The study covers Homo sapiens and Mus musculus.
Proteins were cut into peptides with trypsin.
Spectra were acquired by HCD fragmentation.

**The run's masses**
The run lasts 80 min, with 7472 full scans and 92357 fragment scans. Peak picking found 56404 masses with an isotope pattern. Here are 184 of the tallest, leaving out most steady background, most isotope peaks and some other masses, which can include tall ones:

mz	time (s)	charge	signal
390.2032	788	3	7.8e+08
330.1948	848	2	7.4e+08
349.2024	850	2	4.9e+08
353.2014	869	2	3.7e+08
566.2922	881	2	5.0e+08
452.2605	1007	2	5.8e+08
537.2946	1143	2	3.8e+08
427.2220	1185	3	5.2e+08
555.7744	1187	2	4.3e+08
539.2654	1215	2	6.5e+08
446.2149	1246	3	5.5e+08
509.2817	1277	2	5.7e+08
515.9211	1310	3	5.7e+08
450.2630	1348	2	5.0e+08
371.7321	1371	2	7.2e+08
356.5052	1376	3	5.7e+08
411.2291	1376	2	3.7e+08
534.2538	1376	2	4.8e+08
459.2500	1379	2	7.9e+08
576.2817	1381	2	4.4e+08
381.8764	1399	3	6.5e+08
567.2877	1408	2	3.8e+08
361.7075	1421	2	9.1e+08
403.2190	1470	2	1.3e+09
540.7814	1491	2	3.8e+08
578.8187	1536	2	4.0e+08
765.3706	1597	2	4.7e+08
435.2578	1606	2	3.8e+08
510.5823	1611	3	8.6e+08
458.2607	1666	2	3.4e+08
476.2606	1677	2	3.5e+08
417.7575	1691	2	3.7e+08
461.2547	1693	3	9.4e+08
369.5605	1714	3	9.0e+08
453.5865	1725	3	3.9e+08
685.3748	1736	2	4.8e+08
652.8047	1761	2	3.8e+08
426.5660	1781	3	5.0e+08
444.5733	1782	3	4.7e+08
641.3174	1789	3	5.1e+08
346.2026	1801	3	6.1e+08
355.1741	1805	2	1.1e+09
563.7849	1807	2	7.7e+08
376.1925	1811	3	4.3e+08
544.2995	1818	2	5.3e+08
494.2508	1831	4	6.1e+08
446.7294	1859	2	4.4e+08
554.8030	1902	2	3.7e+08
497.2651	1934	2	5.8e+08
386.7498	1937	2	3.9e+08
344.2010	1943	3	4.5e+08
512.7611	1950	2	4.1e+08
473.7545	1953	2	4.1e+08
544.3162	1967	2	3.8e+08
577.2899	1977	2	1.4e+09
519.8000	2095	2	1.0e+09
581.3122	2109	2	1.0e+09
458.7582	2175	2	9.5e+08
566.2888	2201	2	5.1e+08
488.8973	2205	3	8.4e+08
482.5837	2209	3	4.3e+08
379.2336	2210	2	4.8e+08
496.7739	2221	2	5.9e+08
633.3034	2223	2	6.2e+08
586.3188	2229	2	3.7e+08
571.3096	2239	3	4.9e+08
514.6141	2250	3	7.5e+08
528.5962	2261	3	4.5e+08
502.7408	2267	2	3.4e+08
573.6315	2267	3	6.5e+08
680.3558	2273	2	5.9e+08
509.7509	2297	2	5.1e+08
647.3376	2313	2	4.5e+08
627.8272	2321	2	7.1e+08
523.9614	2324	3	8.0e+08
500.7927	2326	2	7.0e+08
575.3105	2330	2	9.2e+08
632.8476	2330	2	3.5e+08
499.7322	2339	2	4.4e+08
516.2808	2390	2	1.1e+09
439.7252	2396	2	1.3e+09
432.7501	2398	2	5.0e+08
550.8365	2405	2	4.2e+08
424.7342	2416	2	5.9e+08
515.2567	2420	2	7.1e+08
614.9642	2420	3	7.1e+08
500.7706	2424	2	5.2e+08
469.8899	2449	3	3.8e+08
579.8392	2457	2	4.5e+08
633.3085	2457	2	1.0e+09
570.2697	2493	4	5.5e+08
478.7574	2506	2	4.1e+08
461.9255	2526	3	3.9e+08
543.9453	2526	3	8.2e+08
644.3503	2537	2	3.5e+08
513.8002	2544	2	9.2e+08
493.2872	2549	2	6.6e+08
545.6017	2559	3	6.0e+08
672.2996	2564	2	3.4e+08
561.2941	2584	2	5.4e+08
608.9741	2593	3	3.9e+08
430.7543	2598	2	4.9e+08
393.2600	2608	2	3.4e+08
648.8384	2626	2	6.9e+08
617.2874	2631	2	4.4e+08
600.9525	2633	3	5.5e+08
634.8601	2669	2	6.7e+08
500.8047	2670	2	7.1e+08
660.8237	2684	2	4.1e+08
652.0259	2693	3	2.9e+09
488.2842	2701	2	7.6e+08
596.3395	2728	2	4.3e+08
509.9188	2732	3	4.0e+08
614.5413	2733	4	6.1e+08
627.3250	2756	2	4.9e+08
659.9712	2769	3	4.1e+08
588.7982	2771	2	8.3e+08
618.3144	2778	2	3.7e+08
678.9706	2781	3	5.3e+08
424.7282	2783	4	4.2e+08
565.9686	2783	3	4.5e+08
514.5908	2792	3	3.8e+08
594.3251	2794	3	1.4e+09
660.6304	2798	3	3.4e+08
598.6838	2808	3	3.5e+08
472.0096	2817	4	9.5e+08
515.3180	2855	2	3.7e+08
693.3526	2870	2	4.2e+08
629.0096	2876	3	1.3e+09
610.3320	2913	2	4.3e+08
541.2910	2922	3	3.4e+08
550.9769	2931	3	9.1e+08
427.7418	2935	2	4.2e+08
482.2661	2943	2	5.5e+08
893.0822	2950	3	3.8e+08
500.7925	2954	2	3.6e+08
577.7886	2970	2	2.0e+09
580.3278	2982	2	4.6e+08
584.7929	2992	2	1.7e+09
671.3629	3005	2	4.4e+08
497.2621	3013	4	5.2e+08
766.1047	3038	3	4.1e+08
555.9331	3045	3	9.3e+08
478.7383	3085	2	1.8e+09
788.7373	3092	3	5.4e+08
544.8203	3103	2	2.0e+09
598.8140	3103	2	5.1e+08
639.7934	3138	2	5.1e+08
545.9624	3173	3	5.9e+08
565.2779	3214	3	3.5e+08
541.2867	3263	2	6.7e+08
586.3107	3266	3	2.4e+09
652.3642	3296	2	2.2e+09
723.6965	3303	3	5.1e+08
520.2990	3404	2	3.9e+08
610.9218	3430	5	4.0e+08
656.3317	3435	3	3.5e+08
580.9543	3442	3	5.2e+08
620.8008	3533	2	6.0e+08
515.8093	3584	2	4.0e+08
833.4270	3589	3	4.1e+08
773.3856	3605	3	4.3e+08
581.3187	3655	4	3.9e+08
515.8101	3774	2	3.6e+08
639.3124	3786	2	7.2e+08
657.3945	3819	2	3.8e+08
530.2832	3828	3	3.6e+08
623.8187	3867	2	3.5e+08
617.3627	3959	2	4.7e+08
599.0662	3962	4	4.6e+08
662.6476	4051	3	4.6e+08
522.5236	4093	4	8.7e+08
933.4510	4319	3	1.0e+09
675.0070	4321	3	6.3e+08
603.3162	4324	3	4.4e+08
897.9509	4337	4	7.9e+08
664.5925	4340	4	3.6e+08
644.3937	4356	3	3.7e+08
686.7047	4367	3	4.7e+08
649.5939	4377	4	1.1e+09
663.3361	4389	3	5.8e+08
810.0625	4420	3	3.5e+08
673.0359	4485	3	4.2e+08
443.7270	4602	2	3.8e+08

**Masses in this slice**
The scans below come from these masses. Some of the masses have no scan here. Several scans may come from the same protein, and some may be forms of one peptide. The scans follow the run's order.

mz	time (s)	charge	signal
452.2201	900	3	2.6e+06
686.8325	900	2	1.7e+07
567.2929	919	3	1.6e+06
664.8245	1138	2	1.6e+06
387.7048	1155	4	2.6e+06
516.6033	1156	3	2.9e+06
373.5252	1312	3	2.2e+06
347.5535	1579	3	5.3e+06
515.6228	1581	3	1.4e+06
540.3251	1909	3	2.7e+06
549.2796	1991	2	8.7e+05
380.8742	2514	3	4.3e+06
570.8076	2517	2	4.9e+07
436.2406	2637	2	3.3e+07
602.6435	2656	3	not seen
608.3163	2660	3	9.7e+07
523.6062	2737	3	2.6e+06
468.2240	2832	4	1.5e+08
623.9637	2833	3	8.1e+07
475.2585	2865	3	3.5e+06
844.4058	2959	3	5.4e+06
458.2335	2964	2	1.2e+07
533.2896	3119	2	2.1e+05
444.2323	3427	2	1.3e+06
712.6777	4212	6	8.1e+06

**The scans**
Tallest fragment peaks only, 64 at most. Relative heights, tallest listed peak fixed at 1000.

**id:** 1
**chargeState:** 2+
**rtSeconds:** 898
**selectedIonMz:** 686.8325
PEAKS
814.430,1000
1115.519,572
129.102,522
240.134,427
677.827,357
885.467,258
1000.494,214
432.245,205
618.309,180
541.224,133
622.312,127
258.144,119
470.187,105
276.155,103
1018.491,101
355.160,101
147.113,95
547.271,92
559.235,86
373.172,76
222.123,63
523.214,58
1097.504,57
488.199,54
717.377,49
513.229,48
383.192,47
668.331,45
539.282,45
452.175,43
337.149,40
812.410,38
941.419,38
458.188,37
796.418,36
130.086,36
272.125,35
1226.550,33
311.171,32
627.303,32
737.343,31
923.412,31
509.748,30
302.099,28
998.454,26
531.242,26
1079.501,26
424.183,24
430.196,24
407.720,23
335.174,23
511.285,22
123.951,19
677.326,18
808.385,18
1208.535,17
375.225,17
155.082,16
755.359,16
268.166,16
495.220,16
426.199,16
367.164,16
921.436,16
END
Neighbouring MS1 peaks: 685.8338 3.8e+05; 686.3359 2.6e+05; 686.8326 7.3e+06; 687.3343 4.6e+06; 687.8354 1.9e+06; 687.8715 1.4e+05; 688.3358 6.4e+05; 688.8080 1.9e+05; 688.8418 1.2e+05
Sequences that fit:
1. EKDDAPVADGVEK, very strong
From: Neuromodulin (Gap43, P06837)
Fragment annotation: 129.102 is y1-H2O, 130.086 is y1-NH3, 147.113 is y1, 240.134 is b2-H2O, 258.144 is b2, 268.166 is APV internal, 272.125 is DGV internal, 276.155 is y2, 302.099 is DDA internal, 355.160 is b3-H2O, 373.172 is b3, 375.225 is y3, 383.192 is DAPV internal, 407.720 is y8 2+, 430.196 is KDDA internal, 432.245 is y4, 470.187 is b4-H2O, 488.199 is b4, 531.242 is a5, 539.282 is PVADGV internal, 541.224 is b5-H2O, 547.271 is y5, 559.235 is b5, 618.309 is y6, 622.312 is y12 2+, 677.827 is parent-H2O 2+, 717.377 is y7, 737.343 is b7-H2O, 755.359 is b7, 796.418 is y8-H2O, 808.385 is b8-H2O, 814.430 is y8, 885.467 is y9, 923.412 is b9-H2O, 941.419 is b9, 1000.494 is y10, 1079.501 is b11-H2O, 1097.504 is b11, 1115.519 is y11, 1208.535 is b12-H2O, 1226.550 is b12

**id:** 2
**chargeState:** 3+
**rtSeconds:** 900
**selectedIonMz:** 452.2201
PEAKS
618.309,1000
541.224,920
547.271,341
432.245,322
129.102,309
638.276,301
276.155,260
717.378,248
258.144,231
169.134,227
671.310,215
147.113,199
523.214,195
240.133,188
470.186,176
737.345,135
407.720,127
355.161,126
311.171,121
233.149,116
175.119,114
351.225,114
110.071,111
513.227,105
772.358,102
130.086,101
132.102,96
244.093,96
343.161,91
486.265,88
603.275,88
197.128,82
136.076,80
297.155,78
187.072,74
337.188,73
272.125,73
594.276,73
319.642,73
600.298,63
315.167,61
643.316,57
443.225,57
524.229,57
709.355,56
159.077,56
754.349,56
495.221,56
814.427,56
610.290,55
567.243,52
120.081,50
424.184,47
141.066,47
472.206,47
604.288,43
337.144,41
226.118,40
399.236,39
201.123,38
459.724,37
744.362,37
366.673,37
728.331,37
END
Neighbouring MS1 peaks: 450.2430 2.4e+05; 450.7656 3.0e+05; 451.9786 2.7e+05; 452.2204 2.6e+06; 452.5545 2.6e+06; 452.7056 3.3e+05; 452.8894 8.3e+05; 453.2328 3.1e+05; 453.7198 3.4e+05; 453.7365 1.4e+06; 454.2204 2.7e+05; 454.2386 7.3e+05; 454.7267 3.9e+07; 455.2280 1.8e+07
Compared with scan 1, this peptide measures about 18.01 Da lighter. Recurring here: scan 1's y1, y2, y4, y5, y6, y7, y8 and y8 2+. Moved by the same mass: scan 1's b2 to 240.133, b3 to 355.161, b4 to 470.186, b5 to 541.224, b7 to 737.345.
Sequences that fit:
1. E[Dehydrated]KDDAPVADGVEK, weak
2. EKD[Dehydrated]DAPVADGVEK, very weak
3. EKDD[Dehydrated]APVADGVEK, very weak
From: Neuromodulin (Gap43, P06837)
Fragment annotation for the leading candidate: 129.102 is y1-H2O, 130.086 is y1-NH3, 147.113 is y1, 159.077 is DA-CO internal, 169.134 is PV-CO internal, 187.072 is DA internal, 197.128 is PV internal, 240.133 is b2, 244.093 is ADG internal, 258.144 is y2-H2O, 272.125 is DGV internal, 276.155 is y2, 319.642 is b6 2+, 343.161 is VADG internal, 355.161 is b3, 407.720 is y8 2+, 432.245 is y4, 470.186 is b4, 513.227 is a5, 523.214 is b5-H2O, 541.224 is b5, 547.271 is y5, 600.298 is y6-H2O, 618.309 is y6, 638.276 is b6, 709.355 is a7, 717.378 is y7, 737.345 is b7, 814.427 is y8

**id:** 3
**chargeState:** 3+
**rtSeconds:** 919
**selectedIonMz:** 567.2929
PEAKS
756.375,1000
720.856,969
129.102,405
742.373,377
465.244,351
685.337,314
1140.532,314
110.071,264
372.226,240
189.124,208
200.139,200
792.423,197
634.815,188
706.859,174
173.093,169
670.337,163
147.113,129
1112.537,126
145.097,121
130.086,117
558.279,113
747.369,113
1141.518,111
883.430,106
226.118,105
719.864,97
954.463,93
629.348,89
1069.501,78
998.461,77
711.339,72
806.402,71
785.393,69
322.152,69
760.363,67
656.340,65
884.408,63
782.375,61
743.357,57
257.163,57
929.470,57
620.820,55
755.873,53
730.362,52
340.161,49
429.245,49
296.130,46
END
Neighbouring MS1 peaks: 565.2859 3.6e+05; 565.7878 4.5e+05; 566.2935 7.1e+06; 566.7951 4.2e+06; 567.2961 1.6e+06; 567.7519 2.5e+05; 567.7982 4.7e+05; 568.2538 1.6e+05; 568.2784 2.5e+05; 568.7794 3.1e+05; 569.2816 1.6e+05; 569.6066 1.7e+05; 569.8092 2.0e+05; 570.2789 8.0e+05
Sequences that fit:
1. TAAKGEATAERPGEAAVA, very strong
From: Myristoylated alanine-rich C-kinase substrate (Marcks, P26645)
Fragment annotation: 145.097 is a2, 173.093 is b2, 189.124 is y2, 200.139 is AK internal, 226.118 is b3-H2O, 372.226 is b4, 429.245 is b5, 558.279 is b6, 620.820 is b13 2+, 685.337 is b14 2+, 719.864 is y15-H2O 2+, 720.856 is b15 2+, 730.362 is b8, 747.369 is b16-H2O 2+, 755.873 is y16-NH3 2+, 756.375 is b16 2+

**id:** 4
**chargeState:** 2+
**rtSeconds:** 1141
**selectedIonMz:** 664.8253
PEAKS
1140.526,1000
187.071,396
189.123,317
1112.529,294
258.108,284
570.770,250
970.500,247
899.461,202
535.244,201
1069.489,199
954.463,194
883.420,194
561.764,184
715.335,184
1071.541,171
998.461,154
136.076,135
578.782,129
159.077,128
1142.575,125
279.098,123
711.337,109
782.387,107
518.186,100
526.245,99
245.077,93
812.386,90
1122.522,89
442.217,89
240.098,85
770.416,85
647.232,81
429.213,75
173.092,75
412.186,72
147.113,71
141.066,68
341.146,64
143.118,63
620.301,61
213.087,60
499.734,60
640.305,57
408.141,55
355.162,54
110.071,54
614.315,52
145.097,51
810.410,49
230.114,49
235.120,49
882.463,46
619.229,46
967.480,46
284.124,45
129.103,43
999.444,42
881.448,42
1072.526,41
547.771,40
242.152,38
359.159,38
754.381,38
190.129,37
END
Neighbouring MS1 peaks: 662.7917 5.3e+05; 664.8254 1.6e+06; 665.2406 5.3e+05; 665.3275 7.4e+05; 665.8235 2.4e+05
Against scan 3, this peptide measures about 371.22 Da lighter. Recurring here: that scan's y2. Moved by the same mass, divided by the ion's charge: scan 3's b14 2+ to 499.734 (b10 2+ here), b15 2+ to 535.244 (b11 2+ here), b16 2+ to 570.770 (b12 2+ here).
Sequences that fit:
1. GEATAERPGEAAVA, very strong
From: Myristoylated alanine-rich C-kinase substrate (Marcks, P26645)
Fragment annotation: 145.097 is AT-CO internal, 159.077 is a2, 173.092 is AT internal, 187.071 is b2, 189.123 is y2, 230.114 is a3, 240.098 is b3-H2O, 258.108 is b3, 284.124 is PGE internal, 341.146 is b4-H2O, 355.162 is PGEA internal, 359.159 is b4, 412.186 is b5-H2O, 499.734 is b10 2+, 526.245 is b11-H2O 2+, 535.244 is b11 2+, 561.764 is b12-H2O 2+, 570.770 is b12 2+, 614.315 is y7, 620.301 is b13 2+, 715.335 is b7, 770.416 is y8, 812.386 is b8, 881.448 is y9-H2O, 899.461 is y9, 970.500 is y10, 998.461 is b10, 1069.489 is b11, 1071.541 is y11, 1112.529 is a12, 1122.522 is b12-H2O, 1140.526 is b12, 1142.575 is y12

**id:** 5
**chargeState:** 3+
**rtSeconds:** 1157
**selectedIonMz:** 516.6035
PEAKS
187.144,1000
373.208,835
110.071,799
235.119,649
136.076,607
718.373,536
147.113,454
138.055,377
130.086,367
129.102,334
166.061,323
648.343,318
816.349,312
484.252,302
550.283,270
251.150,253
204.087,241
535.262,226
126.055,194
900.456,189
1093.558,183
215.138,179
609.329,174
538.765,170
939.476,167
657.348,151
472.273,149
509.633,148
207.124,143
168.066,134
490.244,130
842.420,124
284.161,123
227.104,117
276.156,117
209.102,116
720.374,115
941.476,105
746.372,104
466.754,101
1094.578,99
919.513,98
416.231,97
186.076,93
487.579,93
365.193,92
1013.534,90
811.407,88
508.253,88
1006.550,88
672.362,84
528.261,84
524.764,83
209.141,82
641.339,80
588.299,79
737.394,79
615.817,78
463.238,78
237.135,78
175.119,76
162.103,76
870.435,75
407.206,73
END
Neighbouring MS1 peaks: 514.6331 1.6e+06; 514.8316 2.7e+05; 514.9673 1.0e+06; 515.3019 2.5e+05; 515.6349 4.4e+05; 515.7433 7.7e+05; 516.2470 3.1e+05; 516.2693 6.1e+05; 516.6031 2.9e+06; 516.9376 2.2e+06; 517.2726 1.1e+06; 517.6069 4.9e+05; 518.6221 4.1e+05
Sequences that fit:
1. PHATQLYQHVPEK, very strong
From: Histone deacetylase 11 (Hdac11, Q91WA3)
Fragment annotation: 110.071 is immonium H, 129.102 is y1-H2O, 130.086 is y1-NH3, 136.076 is immonium Y, 147.113 is y1, 207.124 is a2, 209.102 is HA internal, 209.141 is HV-CO internal, 227.104 is PE internal, 235.119 is b2, 237.135 is HV internal, 276.156 is y2, 365.193 is QHV internal, 373.208 is y3, 407.206 is b4, 472.273 is y4, 484.252 is y12 3+, 535.262 is b5, 538.765 is b9 2+, 588.299 is b10 2+, 609.329 is y5, 648.343 is b6, 657.348 is y11 2+, 720.374 is y6-NH3, 737.394 is y6, 811.407 is b7, 900.456 is y7, 939.476 is b8, 1013.534 is y8

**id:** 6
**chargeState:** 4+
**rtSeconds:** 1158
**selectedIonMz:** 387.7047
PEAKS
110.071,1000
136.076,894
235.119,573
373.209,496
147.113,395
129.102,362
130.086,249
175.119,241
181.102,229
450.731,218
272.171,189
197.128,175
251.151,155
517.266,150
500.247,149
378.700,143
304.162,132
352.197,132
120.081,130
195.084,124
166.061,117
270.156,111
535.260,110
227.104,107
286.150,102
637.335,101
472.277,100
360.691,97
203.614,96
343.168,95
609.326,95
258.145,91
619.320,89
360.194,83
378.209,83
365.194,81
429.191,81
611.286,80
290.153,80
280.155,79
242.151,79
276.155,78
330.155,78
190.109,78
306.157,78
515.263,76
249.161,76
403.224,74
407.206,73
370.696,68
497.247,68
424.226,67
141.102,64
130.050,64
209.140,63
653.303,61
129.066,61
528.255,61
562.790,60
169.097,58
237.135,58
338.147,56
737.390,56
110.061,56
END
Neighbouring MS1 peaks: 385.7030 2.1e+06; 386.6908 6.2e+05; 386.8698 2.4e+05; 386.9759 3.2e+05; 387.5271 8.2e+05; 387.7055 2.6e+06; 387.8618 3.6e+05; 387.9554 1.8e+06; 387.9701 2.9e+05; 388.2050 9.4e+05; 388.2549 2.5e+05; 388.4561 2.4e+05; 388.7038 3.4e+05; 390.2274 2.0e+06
Same neutral mass as scan 5, at another charge and at about the same time. Recurring here: scan 5's b4, b5, y1, y2, y3, y4, y5 and y6.
Sequences that fit:
1. PHATQLYQHVPEK, very strong
From: Histone deacetylase 11 (Hdac11, Q91WA3)
Fragment annotation: 110.071 is immonium H, 129.102 is y1-H2O, 130.086 is y1-NH3, 136.076 is immonium Y, 147.113 is y1, 197.128 is VP internal, 209.140 is HV-CO internal, 227.104 is PE internal, 235.119 is b2, 237.135 is HV internal, 242.151 is QL internal, 258.145 is y2-H2O, 276.155 is y2, 306.157 is b3, 360.194 is y6-H2O 2+, 360.691 is y6-NH3 2+, 365.194 is QHV internal, 373.209 is y3, 407.206 is b4, 429.191 is YQH internal, 450.731 is y7 2+, 472.277 is y4, 528.255 is YQHV internal, 535.260 is b5, 562.790 is y9-NH3 2+, 609.326 is y5, 737.390 is y6

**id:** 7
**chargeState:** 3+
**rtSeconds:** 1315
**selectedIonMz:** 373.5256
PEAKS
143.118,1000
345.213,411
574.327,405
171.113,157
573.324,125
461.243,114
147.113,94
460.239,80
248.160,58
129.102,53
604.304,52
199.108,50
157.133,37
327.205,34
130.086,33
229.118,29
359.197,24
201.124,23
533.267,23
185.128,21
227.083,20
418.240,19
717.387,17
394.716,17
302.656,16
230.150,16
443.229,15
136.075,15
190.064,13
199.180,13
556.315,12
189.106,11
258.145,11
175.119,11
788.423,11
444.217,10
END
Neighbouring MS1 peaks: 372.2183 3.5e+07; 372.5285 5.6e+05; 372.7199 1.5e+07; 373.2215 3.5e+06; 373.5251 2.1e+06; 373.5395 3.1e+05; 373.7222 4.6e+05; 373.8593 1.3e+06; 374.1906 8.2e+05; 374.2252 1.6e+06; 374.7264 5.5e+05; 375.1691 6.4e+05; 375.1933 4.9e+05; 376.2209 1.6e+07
Sequences that fit:
1. NCLALADDRK, strong
From: Core histone macro-H2A.1 (Macroh2a1, Q9QZQ8)
Fragment annotation: 129.102 is y1-H2O, 130.086 is y1-NH3, 147.113 is y1, 190.064 is a2, 302.656 is y5 2+, 359.197 is y6 2+, 394.716 is y7 2+, 418.240 is y3, 533.267 is y4, 604.304 is y5, 717.387 is y6, 788.423 is y7

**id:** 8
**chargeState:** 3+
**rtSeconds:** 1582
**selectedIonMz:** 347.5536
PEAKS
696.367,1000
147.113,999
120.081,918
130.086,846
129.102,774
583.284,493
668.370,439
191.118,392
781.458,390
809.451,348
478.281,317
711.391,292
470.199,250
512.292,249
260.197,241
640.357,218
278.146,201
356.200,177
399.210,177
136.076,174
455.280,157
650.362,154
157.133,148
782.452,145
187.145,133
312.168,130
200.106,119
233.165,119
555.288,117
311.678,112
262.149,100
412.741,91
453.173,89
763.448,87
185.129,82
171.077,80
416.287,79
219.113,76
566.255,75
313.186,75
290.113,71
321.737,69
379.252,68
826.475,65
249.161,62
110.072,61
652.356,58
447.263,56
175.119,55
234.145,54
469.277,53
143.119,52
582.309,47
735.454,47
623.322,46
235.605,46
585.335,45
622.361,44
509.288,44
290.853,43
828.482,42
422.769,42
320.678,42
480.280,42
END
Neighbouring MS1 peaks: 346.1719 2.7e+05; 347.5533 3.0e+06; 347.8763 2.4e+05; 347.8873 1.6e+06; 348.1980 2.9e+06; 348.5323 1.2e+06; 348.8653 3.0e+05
Sequences that fit:
1. IT[Dehydrated]SDRLLIK, moderate
2. ITS[Dehydrated]DRLLIK, very weak
From: Dihydropyrimidinase-related protein 2 (Dpysl2, O08553) (or a close relative)
Fragment annotation for the leading candidate: 129.102 is y1-H2O, 130.086 is y1-NH3, 147.113 is y1, 187.145 is y3 2+, 260.197 is y2, 278.146 is b5 2+, 321.737 is y5 2+, 379.252 is y6 2+, 422.769 is y7 2+, 455.280 is y8-H2O 2+, 555.288 is b5, 650.362 is b6-H2O, 668.370 is b6, 763.448 is b7-H2O, 781.458 is b7

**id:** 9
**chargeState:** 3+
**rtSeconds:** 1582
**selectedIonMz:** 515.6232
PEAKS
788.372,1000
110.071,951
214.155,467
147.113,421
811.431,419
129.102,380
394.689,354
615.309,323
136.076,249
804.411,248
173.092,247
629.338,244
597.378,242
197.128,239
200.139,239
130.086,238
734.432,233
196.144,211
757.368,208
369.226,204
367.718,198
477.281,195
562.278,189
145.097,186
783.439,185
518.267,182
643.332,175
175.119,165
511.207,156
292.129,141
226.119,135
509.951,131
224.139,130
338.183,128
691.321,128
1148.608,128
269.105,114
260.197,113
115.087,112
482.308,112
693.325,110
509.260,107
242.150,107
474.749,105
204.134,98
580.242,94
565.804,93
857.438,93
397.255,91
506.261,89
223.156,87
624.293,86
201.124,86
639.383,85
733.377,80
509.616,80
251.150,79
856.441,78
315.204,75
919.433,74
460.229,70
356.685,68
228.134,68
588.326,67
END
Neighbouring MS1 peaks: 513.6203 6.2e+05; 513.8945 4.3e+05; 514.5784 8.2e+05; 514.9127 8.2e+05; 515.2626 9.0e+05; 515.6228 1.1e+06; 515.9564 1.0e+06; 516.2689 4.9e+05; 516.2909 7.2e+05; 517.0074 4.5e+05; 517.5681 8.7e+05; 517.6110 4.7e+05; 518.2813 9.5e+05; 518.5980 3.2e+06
Sequences that fit:
1. DIRETPVHSLHLK, very strong
From: Adipose-secreted signaling protein (Adissp, Q9D1K7)
Fragment annotation: 110.071 is immonium H, 129.102 is y1-H2O, 130.086 is y1-NH3, 147.113 is y1, 201.124 is a2, 260.197 is y2, 338.183 is HSL internal, 356.685 is b6 2+, 367.718 is y6 2+, 397.255 is y3, 474.749 is b8 2+, 477.281 is y12 3+, 509.260 is b9-H2O 2+, 509.616 is parent-H2O 3+, 509.951 is parent-NH3 3+, 518.267 is b9 2+, 565.804 is b10-H2O 2+, 597.378 is y5, 615.309 is b5, 643.332 is b11 2+, 734.432 is y6, 783.439 is a7, 811.431 is b7, 1148.608 is b10
Probable second peptide in the scan: MHNQIPQITC[Carbamidomethyl]DGK [z=3] - 204.134 is y2, 269.105 is b2, 511.207 is b4, 580.242 is y5, 624.293 is b5, 693.325 is y6

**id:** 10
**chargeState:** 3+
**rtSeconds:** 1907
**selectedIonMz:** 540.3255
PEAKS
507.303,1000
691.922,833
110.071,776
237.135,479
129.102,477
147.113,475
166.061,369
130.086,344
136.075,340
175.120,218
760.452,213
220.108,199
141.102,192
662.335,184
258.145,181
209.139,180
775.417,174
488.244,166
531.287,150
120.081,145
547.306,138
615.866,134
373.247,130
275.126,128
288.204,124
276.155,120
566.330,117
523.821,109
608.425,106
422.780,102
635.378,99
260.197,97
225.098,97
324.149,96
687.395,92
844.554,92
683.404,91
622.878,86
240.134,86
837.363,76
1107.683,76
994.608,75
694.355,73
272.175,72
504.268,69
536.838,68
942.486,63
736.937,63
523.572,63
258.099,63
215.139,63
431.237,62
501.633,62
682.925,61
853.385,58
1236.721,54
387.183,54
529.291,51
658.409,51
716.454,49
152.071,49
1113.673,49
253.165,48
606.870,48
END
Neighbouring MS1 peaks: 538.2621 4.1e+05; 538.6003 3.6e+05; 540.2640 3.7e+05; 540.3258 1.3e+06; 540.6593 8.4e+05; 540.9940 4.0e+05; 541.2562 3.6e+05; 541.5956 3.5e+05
Sequences that fit:
1. VHLRPLKLDSALEK, very strong
From: Mitochondrial inner membrane m-AAA protease component AFG3L2 (Afg3l2, Q8JZQ2)
Fragment annotation: 110.071 is immonium H, 129.102 is y1-H2O, 130.086 is y1-NH3, 147.113 is y1, 209.139 is a2, 237.135 is b2, 258.145 is y2-H2O, 276.155 is y2, 422.780 is b7 2+, 507.303 is y13 3+, 529.291 is y5-H2O, 536.838 is b9 2+, 547.306 is y5, 606.870 is b11-H2O 2+, 615.866 is b11 2+, 635.378 is y11 2+, 662.335 is y6, 682.925 is y12-H2O 2+, 683.404 is y12-NH3 2+, 691.922 is y12 2+, 716.454 is b6, 736.937 is b13 2+, 760.452 is y13 2+, 775.417 is y7, 844.554 is b7

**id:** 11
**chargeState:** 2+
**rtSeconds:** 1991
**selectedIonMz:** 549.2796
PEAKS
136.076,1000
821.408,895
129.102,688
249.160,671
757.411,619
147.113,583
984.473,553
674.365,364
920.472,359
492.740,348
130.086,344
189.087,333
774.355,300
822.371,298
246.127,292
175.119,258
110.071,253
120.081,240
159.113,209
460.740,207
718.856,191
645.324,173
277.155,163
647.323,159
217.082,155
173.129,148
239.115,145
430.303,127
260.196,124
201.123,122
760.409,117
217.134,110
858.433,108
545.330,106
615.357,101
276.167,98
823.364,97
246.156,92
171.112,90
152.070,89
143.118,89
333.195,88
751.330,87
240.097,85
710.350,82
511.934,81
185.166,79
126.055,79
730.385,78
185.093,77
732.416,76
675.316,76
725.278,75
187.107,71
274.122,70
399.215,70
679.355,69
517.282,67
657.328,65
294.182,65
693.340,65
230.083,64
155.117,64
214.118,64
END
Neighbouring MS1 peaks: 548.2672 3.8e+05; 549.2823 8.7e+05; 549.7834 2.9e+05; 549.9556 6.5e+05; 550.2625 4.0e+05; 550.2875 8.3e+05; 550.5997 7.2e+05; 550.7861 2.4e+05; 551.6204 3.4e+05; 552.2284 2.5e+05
Sequences that fit:
1. IYM[Oxidation]EDGLIK, very strong
From: Dihydropyrimidinase-related protein 2 (Dpysl2, O08553) (or a close relative)
Fragment annotation: 129.102 is y1-H2O, 130.086 is y1-NH3, 136.076 is immonium Y, 143.118 is GL-CO internal, 147.113 is y1, 171.112 is GL internal, 249.160 is a2, 260.196 is y2, 277.155 is b2, 430.303 is y4, 460.740 is y8-CH4SO 2+, 492.740 is y8 2+, 517.282 is parent-CH4SO 2+, 545.330 is y5, 674.365 is y6, 725.278 is b6, 757.411 is y7-CH4SO, 821.408 is y7, 920.472 is y8-CH4SO, 984.473 is y8

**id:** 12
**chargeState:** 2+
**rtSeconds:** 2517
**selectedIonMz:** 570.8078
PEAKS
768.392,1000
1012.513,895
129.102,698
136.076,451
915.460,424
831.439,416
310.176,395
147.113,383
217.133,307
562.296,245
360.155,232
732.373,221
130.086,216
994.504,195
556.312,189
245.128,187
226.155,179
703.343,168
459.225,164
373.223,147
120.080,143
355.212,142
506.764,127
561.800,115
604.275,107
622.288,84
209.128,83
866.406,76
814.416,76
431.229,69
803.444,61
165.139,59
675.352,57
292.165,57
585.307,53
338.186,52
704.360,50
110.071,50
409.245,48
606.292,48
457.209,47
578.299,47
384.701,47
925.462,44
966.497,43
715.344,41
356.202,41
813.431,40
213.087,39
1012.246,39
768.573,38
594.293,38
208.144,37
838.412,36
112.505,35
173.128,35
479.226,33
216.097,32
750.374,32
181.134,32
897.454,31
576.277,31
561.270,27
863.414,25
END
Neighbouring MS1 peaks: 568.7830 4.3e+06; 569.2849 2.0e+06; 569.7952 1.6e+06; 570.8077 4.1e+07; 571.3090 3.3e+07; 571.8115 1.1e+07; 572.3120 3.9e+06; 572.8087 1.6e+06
Sequences that fit:
1. KPFPDFVYK, very strong
From: Dihydropyrimidinase-related protein 2 (Dpysl2, O08553)
Fragment annotation: 120.080 is immonium F, 129.102 is y1-H2O, 130.086 is y1-NH3, 136.076 is immonium Y, 147.113 is y1, 208.144 is b2-H2O, 209.128 is b2-NH3, 213.087 is PD internal, 217.133 is PF-CO internal, 226.155 is b2, 245.128 is PF internal, 292.165 is y2-H2O, 310.176 is y2, 355.212 is b3-H2O, 360.155 is FPD internal, 373.223 is b3, 384.701 is y6 2+, 409.245 is y3, 457.209 is PFPD internal, 459.225 is PDFV internal, 506.764 is y8 2+, 556.312 is y4, 561.800 is parent-H2O 2+, 562.296 is parent-NH3 2+, 585.307 is b5, 604.275 is PFPDF internal, 622.288 is PDFVY internal, 703.343 is PFPDFV internal, 715.344 is b6-NH3, 732.373 is b6, 768.392 is y6, 803.444 is a7, 813.431 is b7-H2O, 814.416 is b7-NH3, 831.439 is b7, 897.454 is y7-H2O, 915.460 is y7, 994.504 is b8, 1012.513 is y8

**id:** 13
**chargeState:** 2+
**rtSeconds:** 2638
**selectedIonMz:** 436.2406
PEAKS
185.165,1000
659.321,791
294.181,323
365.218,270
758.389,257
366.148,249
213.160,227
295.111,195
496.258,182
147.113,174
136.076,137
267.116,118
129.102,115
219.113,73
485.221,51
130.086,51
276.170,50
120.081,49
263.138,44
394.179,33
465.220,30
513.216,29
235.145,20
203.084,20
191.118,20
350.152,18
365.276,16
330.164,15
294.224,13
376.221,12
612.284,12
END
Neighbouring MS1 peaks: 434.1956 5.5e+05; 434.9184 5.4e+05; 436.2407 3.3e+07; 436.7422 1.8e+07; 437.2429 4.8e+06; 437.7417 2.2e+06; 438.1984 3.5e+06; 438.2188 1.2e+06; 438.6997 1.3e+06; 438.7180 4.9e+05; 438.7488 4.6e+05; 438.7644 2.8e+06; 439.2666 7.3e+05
Sequences that fit:
1. LVYMAFK, very strong
From: Dihydropyrimidinase-related protein 2 (Dpysl2, O08553)
Fragment annotation: 120.081 is immonium F, 129.102 is y1-H2O, 130.086 is y1-NH3, 136.076 is immonium Y, 147.113 is y1, 185.165 is a2, 191.118 is AF-CO internal, 203.084 is MA internal, 213.160 is b2, 219.113 is AF internal, 235.145 is VY-CO internal, 263.138 is VY internal, 267.116 is YM-CO internal, 276.170 is y2-H2O, 294.181 is y2, 295.111 is YM internal, 330.164 is y5 2+, 350.152 is MAF internal, 365.218 is y3, 366.148 is YMA internal, 376.221 is b3, 394.179 is VYM internal, 496.258 is y4, 513.216 is YMAF internal, 659.321 is y5, 758.389 is y6

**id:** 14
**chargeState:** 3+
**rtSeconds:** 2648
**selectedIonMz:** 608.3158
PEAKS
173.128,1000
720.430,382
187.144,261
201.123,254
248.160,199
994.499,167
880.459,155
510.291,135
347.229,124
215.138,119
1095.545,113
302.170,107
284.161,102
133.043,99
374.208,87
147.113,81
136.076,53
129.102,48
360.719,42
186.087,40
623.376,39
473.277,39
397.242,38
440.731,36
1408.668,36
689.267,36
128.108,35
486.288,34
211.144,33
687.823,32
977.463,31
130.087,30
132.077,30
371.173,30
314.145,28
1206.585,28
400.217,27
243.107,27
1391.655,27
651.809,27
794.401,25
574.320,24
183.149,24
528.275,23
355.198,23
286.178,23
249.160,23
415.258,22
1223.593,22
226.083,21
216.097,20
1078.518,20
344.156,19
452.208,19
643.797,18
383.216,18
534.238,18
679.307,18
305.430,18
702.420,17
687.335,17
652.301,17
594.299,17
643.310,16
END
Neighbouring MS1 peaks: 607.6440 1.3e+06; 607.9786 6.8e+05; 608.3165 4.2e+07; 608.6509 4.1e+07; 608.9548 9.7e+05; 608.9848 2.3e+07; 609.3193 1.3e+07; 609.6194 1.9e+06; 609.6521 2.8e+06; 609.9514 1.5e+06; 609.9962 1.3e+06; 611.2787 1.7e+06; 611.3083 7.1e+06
Sequences that fit:
1. SITIANQTNC[Carbamidomethyl]PLYVTK, very strong
From: Dihydropyrimidinase-related protein 2 (Dpysl2, O08553)
Fragment annotation: 129.102 is y1-H2O, 130.087 is y1-NH3, 133.043 is immonium C(cam), 136.076 is immonium Y, 147.113 is y1, 173.128 is a2, 183.149 is PL-CO internal, 186.087 is AN internal, 187.144 is IT-CO internal, 201.123 is b2, 211.144 is PL internal, 215.138 is IT internal, 216.097 is TN internal, 243.107 is NQ internal, 248.160 is y2, 284.161 is b3-H2O, 286.178 is TIA internal, 302.170 is b3, 314.145 is ANQ internal, 344.156 is NQT internal, 347.229 is y3, 360.719 is y6 2+, 371.173 is C[Carbamidomethyl]PL internal, 374.208 is PLY internal, 397.242 is b4-H2O, 400.217 is TIAN internal, 415.258 is b4, 440.731 is y7 2+, 473.277 is PLYV internal, 486.288 is b5, 510.291 is y4, 534.238 is C[Carbamidomethyl]PLY internal, 574.320 is PLYVT internal, 623.376 is y5, 702.420 is y6-H2O, 720.430 is y6, 880.459 is y7, 977.463 is y8-NH3, 994.499 is y8, 1078.518 is y9-NH3, 1095.545 is y9, 1206.585 is y10-NH3, 1223.593 is y10, 1391.655 is y12-NH3, 1408.668 is y12

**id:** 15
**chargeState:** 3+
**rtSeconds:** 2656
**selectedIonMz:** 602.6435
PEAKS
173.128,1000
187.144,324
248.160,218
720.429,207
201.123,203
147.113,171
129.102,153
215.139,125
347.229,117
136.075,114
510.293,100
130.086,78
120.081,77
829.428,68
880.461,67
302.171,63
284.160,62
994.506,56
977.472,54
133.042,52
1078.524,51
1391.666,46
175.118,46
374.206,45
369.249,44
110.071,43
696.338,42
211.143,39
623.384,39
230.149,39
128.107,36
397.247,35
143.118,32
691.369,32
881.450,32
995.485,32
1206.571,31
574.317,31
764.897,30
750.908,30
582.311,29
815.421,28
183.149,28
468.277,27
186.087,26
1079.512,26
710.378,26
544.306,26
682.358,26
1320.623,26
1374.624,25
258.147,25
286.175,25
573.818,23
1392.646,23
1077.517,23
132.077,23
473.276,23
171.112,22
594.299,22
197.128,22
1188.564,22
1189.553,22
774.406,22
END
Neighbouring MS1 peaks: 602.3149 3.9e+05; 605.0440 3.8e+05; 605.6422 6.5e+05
Compared with scan 14, this peptide measures about 17.02 Da lighter. Shared peaks include that scan's b3, y1, y2, y3, y4, y5, y6 and y7. Moved by the same mass: that scan's y8 to 977.472, y9 to 1078.524, y10 to 1206.571, y12 to 1391.666.
Sequences that fit:
1. SITIANQTN[Ammonia-loss]C[Carbamidomethyl]PLYVTK, moderate
2. SITIANQ[Ammonia-loss]TNC[Carbamidomethyl]PLYVTK, very weak
From: Dihydropyrimidinase-related protein 2 (Dpysl2, O08553), if the peptide is right
Fragment annotation for the leading candidate: 129.102 is y1-H2O, 130.086 is y1-NH3, 133.042 is immonium C(cam), 136.075 is immonium Y, 147.113 is y1, 173.128 is a2, 183.149 is PL-CO internal, 186.087 is AN internal, 187.144 is IT-CO internal, 197.128 is IT-H2O internal, 201.123 is b2, 211.143 is PL internal, 215.139 is IT internal, 230.149 is y2-H2O, 248.160 is y2, 284.160 is b3-H2O, 286.175 is TIA internal, 302.171 is b3, 347.229 is y3, 374.206 is PLY internal, 397.247 is b4-H2O, 468.277 is b5-H2O, 473.276 is PLYV internal, 510.293 is y4, 623.384 is y5, 696.338 is y12 2+, 710.378 is b7-H2O, 720.429 is y6, 880.461 is y7, 977.472 is y8, 1078.524 is y9, 1188.564 is y10-H2O, 1189.553 is y10-NH3, 1206.571 is y10, 1320.623 is y11, 1374.624 is y12-NH3, 1391.666 is y12

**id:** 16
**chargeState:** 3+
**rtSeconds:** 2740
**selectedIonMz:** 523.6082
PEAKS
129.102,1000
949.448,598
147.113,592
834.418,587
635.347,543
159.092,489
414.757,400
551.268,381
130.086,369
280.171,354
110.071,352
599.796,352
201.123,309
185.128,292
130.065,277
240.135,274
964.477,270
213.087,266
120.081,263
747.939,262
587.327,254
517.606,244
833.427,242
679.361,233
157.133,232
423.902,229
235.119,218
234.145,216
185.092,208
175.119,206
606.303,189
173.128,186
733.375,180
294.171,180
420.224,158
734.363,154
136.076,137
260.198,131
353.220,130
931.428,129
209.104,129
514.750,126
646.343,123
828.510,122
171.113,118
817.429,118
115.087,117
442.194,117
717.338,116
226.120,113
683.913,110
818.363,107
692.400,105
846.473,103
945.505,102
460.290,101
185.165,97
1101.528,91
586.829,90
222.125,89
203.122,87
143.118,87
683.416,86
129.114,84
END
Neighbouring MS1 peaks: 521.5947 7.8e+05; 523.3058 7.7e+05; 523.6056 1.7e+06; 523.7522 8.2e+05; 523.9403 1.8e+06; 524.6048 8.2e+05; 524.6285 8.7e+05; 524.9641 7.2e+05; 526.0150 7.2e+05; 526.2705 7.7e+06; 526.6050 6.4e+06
Sequences that fit:
1. EKLPHMVQWWSK, very strong
From: 7-methylguanosine phosphate-specific 5'-nucleotidase (Nt5c3b, Q3UFY7)
Fragment annotation: 110.071 is immonium H, 129.102 is y1-H2O, 130.086 is y1-NH3, 147.113 is y1, 159.092 is immonium W, 234.145 is y2, 240.135 is b2-H2O, 294.171 is b5-H2O 2+, 353.220 is b3-H2O, 420.224 is y3, 517.606 is parent-H2O 3+, 551.268 is y8 2+, 587.327 is b5-H2O, 599.796 is y9 2+, 606.303 is y4, 717.338 is y5-NH3, 734.363 is y5, 833.427 is y6, 945.505 is b8-H2O, 964.477 is y7, 1101.528 is y8

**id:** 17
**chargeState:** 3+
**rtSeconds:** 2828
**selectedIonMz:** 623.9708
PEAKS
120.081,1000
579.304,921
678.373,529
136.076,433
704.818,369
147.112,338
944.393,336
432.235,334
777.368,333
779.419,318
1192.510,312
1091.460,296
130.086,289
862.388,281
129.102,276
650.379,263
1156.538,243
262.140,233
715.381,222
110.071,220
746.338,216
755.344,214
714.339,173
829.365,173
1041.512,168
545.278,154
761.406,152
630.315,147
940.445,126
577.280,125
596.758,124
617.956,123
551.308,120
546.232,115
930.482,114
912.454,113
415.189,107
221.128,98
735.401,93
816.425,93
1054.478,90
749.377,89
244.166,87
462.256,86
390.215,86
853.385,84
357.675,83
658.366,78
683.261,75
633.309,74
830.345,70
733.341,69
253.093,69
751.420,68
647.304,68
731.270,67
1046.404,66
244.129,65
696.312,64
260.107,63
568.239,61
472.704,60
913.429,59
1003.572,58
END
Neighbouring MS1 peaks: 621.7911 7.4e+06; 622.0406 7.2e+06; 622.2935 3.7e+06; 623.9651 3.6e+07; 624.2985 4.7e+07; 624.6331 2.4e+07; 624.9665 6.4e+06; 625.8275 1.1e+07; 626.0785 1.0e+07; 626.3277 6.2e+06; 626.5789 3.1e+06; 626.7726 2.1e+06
Sequences that fit:
1. RYFYFYNTGLQNQR, very strong
From: Prolyl endopeptidase (Prep, Q9QUR6)
Fragment annotation: 120.081 is immonium F, 136.076 is immonium Y, 545.278 is y4, 630.315 is b4, 658.366 is y5, 715.381 is y6, 749.377 is a5, 777.368 is b5, 816.425 is y7, 912.454 is y8-H2O, 930.482 is y8, 940.445 is b6, 1054.478 is b7

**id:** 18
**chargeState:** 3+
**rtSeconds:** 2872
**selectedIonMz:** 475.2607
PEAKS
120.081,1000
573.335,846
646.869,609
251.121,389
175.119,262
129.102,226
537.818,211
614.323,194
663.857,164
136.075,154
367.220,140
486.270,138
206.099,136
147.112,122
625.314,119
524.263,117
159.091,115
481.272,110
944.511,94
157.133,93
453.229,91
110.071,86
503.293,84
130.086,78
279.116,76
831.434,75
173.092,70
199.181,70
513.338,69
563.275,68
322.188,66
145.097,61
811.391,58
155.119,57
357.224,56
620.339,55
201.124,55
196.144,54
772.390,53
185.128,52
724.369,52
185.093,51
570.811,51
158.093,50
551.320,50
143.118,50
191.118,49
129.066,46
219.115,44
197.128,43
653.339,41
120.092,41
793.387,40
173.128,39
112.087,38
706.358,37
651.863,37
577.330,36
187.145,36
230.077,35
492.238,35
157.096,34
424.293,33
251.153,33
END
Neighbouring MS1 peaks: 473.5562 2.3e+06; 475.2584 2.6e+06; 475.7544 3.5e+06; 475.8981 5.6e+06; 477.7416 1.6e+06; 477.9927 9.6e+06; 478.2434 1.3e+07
Sequences that fit:
1. MFAILDRTVTTR, very strong
From: Exocyst complex component 3 (Exoc3, Q6KAR6)
Fragment annotation: 112.087 is immonium R-NH3, 120.081 is immonium F, 157.133 is AI-CO internal, 158.093 is y1-NH3, 173.128 is TV-CO internal, 175.119 is y1, 185.128 is AI internal, 191.118 is FA-CO internal, 201.124 is TV internal, 219.115 is FA internal, 251.121 is a2, 279.116 is b2, 357.224 is RTV internal, 367.220 is y6 2+, 481.272 is y8 2+, 486.270 is LDRT internal, 537.818 is y9 2+, 573.335 is y10 2+, 577.330 is y5, 646.869 is y11 2+, 831.434 is y7-NH3, 944.511 is y8-NH3

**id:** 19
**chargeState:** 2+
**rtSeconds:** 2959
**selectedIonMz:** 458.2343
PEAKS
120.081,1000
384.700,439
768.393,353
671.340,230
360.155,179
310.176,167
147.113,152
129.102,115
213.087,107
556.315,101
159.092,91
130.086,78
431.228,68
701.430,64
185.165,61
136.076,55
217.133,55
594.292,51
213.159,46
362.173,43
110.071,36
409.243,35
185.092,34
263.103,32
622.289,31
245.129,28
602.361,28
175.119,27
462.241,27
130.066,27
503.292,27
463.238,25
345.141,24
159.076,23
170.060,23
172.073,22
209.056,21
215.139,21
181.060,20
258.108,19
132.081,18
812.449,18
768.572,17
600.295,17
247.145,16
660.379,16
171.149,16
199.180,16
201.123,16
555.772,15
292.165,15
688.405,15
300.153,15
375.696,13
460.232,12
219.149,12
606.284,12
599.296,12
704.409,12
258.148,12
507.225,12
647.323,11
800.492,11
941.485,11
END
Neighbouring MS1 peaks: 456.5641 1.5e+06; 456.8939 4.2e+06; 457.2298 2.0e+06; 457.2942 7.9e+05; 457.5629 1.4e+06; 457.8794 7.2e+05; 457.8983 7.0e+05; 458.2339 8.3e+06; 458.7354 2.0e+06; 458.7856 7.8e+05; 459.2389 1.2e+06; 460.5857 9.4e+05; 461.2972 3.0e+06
Against scan 12, this peptide measures about 225.15 Da lighter. The peaks in common include that scan's y1, y2, y3, y4, y6 and y6 2+. Shifted by that mass: that scan's b5 to 360.155 (b3 here), b6 to 507.225 (b4 here).
Sequences that fit:
1. FPDFVYK, very strong
From: Dihydropyrimidinase-related protein 2 (Dpysl2, O08553) (or a close relative)
Fragment annotation: 120.081 is immonium F, 129.102 is y1-H2O, 130.086 is y1-NH3, 136.076 is immonium Y, 147.113 is y1, 185.092 is PD-CO internal, 213.087 is PD internal, 217.133 is a2, 219.149 is FV-CO internal, 245.129 is b2, 247.145 is FV internal, 263.103 is DF internal, 292.165 is y2-H2O, 310.176 is y2, 360.155 is b3, 362.173 is DFV internal, 375.696 is y6-H2O 2+, 384.700 is y6 2+, 409.243 is y3, 507.225 is b4, 556.315 is y4, 622.289 is PDFVY internal, 671.340 is y5, 768.393 is y6

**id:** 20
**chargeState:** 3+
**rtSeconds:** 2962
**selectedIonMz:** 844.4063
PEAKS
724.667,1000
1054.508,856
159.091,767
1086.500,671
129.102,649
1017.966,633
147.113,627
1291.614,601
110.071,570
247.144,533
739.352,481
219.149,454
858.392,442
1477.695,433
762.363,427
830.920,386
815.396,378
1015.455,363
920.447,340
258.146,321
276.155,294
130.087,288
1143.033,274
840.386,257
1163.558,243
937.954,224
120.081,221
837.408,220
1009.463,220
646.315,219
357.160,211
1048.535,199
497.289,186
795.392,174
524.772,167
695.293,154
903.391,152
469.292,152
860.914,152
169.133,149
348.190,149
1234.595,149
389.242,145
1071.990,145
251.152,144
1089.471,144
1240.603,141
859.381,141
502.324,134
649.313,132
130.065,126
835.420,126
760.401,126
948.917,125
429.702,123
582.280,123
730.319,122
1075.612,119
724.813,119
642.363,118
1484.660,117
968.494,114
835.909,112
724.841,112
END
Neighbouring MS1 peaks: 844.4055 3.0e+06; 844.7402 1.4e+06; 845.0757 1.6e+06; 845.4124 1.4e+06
Sequences that fit:
1. FVIHC[Carbamidomethyl]NSPVWGADKC[Carbamidomethyl]EELLEK, very strong
From: Core histone macro-H2A.1 (Macroh2a1, Q9QZQ8)
Fragment annotation: 110.071 is immonium H, 120.081 is immonium F, 129.102 is y1-H2O, 130.087 is y1-NH3, 147.113 is y1, 159.091 is immonium W, 219.149 is a2, 247.144 is b2, 251.152 is IH internal, 258.146 is y2-H2O, 276.155 is y2, 389.242 is y3, 429.702 is b7 2+, 469.292 is a4, 497.289 is b4, 502.324 is y4, 524.772 is y8 2+, 582.280 is y9 2+, 646.315 is y11 2+, 649.313 is b11 2+, 724.667 is y18 3+, 739.352 is y12 2+, 760.401 is y6, 762.363 is y19 3+, 837.408 is y14 2+, 840.386 is b7-H2O, 858.392 is b7, 920.447 is y7, 937.954 is y16 2+, 1009.463 is y17-NH3 2+, 1015.455 is b17 2+, 1017.966 is y17 2+, 1048.535 is y8, 1054.508 is b9, 1071.990 is b18 2+, 1086.500 is y18 2+, 1143.033 is y19 2+, 1163.558 is y9, 1234.595 is y10, 1240.603 is b10, 1291.614 is y11, 1477.695 is y12

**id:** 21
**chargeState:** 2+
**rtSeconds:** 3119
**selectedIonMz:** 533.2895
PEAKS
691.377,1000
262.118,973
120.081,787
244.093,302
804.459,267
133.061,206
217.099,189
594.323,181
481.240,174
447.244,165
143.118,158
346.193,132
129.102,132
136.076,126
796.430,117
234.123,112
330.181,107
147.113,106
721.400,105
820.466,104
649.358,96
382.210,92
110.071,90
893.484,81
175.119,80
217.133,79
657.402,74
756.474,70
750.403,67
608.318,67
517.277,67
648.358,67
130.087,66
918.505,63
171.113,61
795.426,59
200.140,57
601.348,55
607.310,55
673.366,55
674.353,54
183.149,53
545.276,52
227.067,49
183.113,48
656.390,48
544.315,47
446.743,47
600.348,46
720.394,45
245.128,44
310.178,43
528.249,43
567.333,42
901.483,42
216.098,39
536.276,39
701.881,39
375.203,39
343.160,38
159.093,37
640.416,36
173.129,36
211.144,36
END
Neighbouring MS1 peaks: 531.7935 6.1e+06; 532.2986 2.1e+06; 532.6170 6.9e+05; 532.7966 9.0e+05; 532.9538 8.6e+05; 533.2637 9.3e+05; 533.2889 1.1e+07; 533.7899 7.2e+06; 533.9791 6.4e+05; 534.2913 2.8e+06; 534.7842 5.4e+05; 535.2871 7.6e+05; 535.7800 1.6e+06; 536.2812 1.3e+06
Sequences that fit:
1. FNLPLGNYK, very strong
From: Fibroblast growth factor 1 (Fgf1, P61148)
Fragment annotation: 120.081 is immonium F, 129.102 is y1-H2O, 130.087 is y1-NH3, 136.076 is immonium Y, 143.118 is LG-CO internal, 147.113 is y1, 171.113 is LG internal, 183.149 is LP-CO internal, 211.144 is LP internal, 234.123 is a2, 262.118 is b2, 310.178 is y2, 346.193 is y6 2+, 375.203 is b3, 382.210 is PLGN internal, 481.240 is y4, 545.276 is PLGNY internal, 567.333 is b5-H2O, 594.323 is y5, 674.353 is y6-NH3, 691.377 is y6, 804.459 is y7, 901.483 is y8-NH3, 918.505 is y8

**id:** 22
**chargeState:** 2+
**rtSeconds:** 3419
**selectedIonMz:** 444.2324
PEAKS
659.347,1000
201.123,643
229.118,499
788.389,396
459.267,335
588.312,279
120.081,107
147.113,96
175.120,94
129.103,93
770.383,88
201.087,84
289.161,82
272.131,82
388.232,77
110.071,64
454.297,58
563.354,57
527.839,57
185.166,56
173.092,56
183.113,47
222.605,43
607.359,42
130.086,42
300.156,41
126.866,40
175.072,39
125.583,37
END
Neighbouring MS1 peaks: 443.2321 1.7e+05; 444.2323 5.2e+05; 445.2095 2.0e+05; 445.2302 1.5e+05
Sequences that fit:
1. VEAEAVNR, very strong
From: Dihydropyrimidinase-related protein 2 (Dpysl2, O08553)
Fragment annotation: 173.092 is EA-CO internal, 175.120 is y1, 201.087 is EA internal, 201.123 is a2, 229.118 is b2, 272.131 is y2-NH3, 289.161 is y2, 300.156 is b3, 388.232 is y3, 459.267 is y4, 588.312 is y5, 659.347 is y6, 770.383 is y7-H2O, 788.389 is y7

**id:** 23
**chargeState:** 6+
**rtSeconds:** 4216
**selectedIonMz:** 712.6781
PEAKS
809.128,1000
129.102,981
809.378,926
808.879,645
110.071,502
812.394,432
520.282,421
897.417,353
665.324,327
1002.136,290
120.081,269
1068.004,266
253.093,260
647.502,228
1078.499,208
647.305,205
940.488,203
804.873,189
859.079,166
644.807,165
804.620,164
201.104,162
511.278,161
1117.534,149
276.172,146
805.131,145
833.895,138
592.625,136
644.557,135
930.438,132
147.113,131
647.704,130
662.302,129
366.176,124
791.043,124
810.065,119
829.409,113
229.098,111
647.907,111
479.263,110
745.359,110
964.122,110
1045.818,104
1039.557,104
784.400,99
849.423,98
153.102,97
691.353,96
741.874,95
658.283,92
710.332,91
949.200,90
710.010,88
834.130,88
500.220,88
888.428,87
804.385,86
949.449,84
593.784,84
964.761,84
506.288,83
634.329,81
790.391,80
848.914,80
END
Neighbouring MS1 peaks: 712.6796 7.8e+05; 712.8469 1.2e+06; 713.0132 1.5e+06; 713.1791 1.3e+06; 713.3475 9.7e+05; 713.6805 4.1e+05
Sequences that fit:
1. GLN[Deamidated]GAC[Carbamidomethyl]SVHKYTGTFAGQPVHFKMTSVC[Carbamidomethyl]GHVM[Oxidation]TLDFLGK as its M+1 isotope, weak
2. GLNGAC[Carbamidomethyl]SVHKYTGTFAGQ[Deamidated]PVHFKMTSVC[Carbamidomethyl]GHVM[Oxidation]TLDFLGK as its M+1 isotope, very weak
From: DNA topoisomerase 3-beta-1 (Top3b, Q9Z321), if the peptide is right
Fragment annotation for the leading candidate: 110.071 is immonium H, 120.081 is immonium F, 129.102 is y1-H2O, 147.113 is y1, 153.102 is b2-H2O, 511.278 is y9-H2O 2+, 520.282 is y9 2+, 790.391 is y14 2+, 940.488 is y8, 1039.557 is y9

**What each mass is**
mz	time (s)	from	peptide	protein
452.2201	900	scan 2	E[Dehydrated]KDDAPVADGVEK (site uncertain)	Gap43
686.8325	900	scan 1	EKDDAPVADGVEK	Gap43
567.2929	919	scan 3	TAAKGEATAERPGEAAVA	Marcks
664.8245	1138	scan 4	GEATAERPGEAAVA	Marcks
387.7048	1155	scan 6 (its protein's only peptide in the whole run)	PHATQLYQHVPEK	Hdac11 (rests on one peptide)
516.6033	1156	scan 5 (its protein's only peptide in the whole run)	PHATQLYQHVPEK	Hdac11 (rests on one peptide)
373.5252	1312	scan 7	NCLALADDRK	Macroh2a1
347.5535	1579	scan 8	IT[Dehydrated]SDRLLIK (site uncertain)	Dpysl2 (or a close relative)
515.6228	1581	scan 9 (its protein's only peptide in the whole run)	DIRETPVHSLHLK	Adissp (rests on one peptide)
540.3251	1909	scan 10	VHLRPLKLDSALEK	Afg3l2
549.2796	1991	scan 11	IYM[Oxidation]EDGLIK	Dpysl2 (or a close relative)
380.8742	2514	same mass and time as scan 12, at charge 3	KPFPDFVYK	Dpysl2
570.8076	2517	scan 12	KPFPDFVYK	Dpysl2
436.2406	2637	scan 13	LVYMAFK	Dpysl2
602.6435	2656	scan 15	SITIANQTN[Ammonia-loss]C[Carbamidomethyl]PLYVTK (uncertain)	Dpysl2, if the peptide is right
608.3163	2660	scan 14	SITIANQTNC[Carbamidomethyl]PLYVTK	Dpysl2
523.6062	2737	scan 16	EKLPHMVQWWSK	Nt5c3b
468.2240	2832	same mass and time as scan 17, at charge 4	RYFYFYNTGLQNQR	Prep
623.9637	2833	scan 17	RYFYFYNTGLQNQR	Prep
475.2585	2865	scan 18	MFAILDRTVTTR	Exoc3
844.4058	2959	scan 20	FVIHC[Carbamidomethyl]NSPVWGADKC[Carbamidomethyl]EELLEK	Macroh2a1
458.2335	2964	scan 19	FPDFVYK	Dpysl2 (or a close relative)
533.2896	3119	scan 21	FNLPLGNYK	Fgf1
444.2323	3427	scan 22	VEAEAVNR	Dpysl2
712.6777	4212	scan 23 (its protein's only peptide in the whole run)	GLN[Deamidated]GAC[Carbamidomethyl]SVHKYTGTFAGQPVHFKMTSVC[Carbamidomethyl]GHVM[Oxidation]TLDFLGK as its M+1 isotope (only a guess)	Top3b, if the peptide is right (rests on one peptide)

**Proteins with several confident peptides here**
- Scans 3 and 4: 2 peptides of Myristoylated alanine-rich C-kinase substrate (Marcks, P26645). These scans cover residues 8-25 of its 309 residues.
- Scans 7 and 20: 2 peptides of Core histone macro-H2A.1 (Macroh2a1, Q9QZQ8). These scans cover residues 269-289 and 293-302 of its 369 residues.
- Scans 8, 11, 12, 13, 14, 19 and 22: 7 peptides of Dihydropyrimidinase-related protein 2 (Dpysl2, O08553). These scans cover residues 12-20, 35-43, 165-171, 231-254 and 472-480 of its 572 residues. 3 of the peptides could also come from a close relative. Scan 15 may belong here too.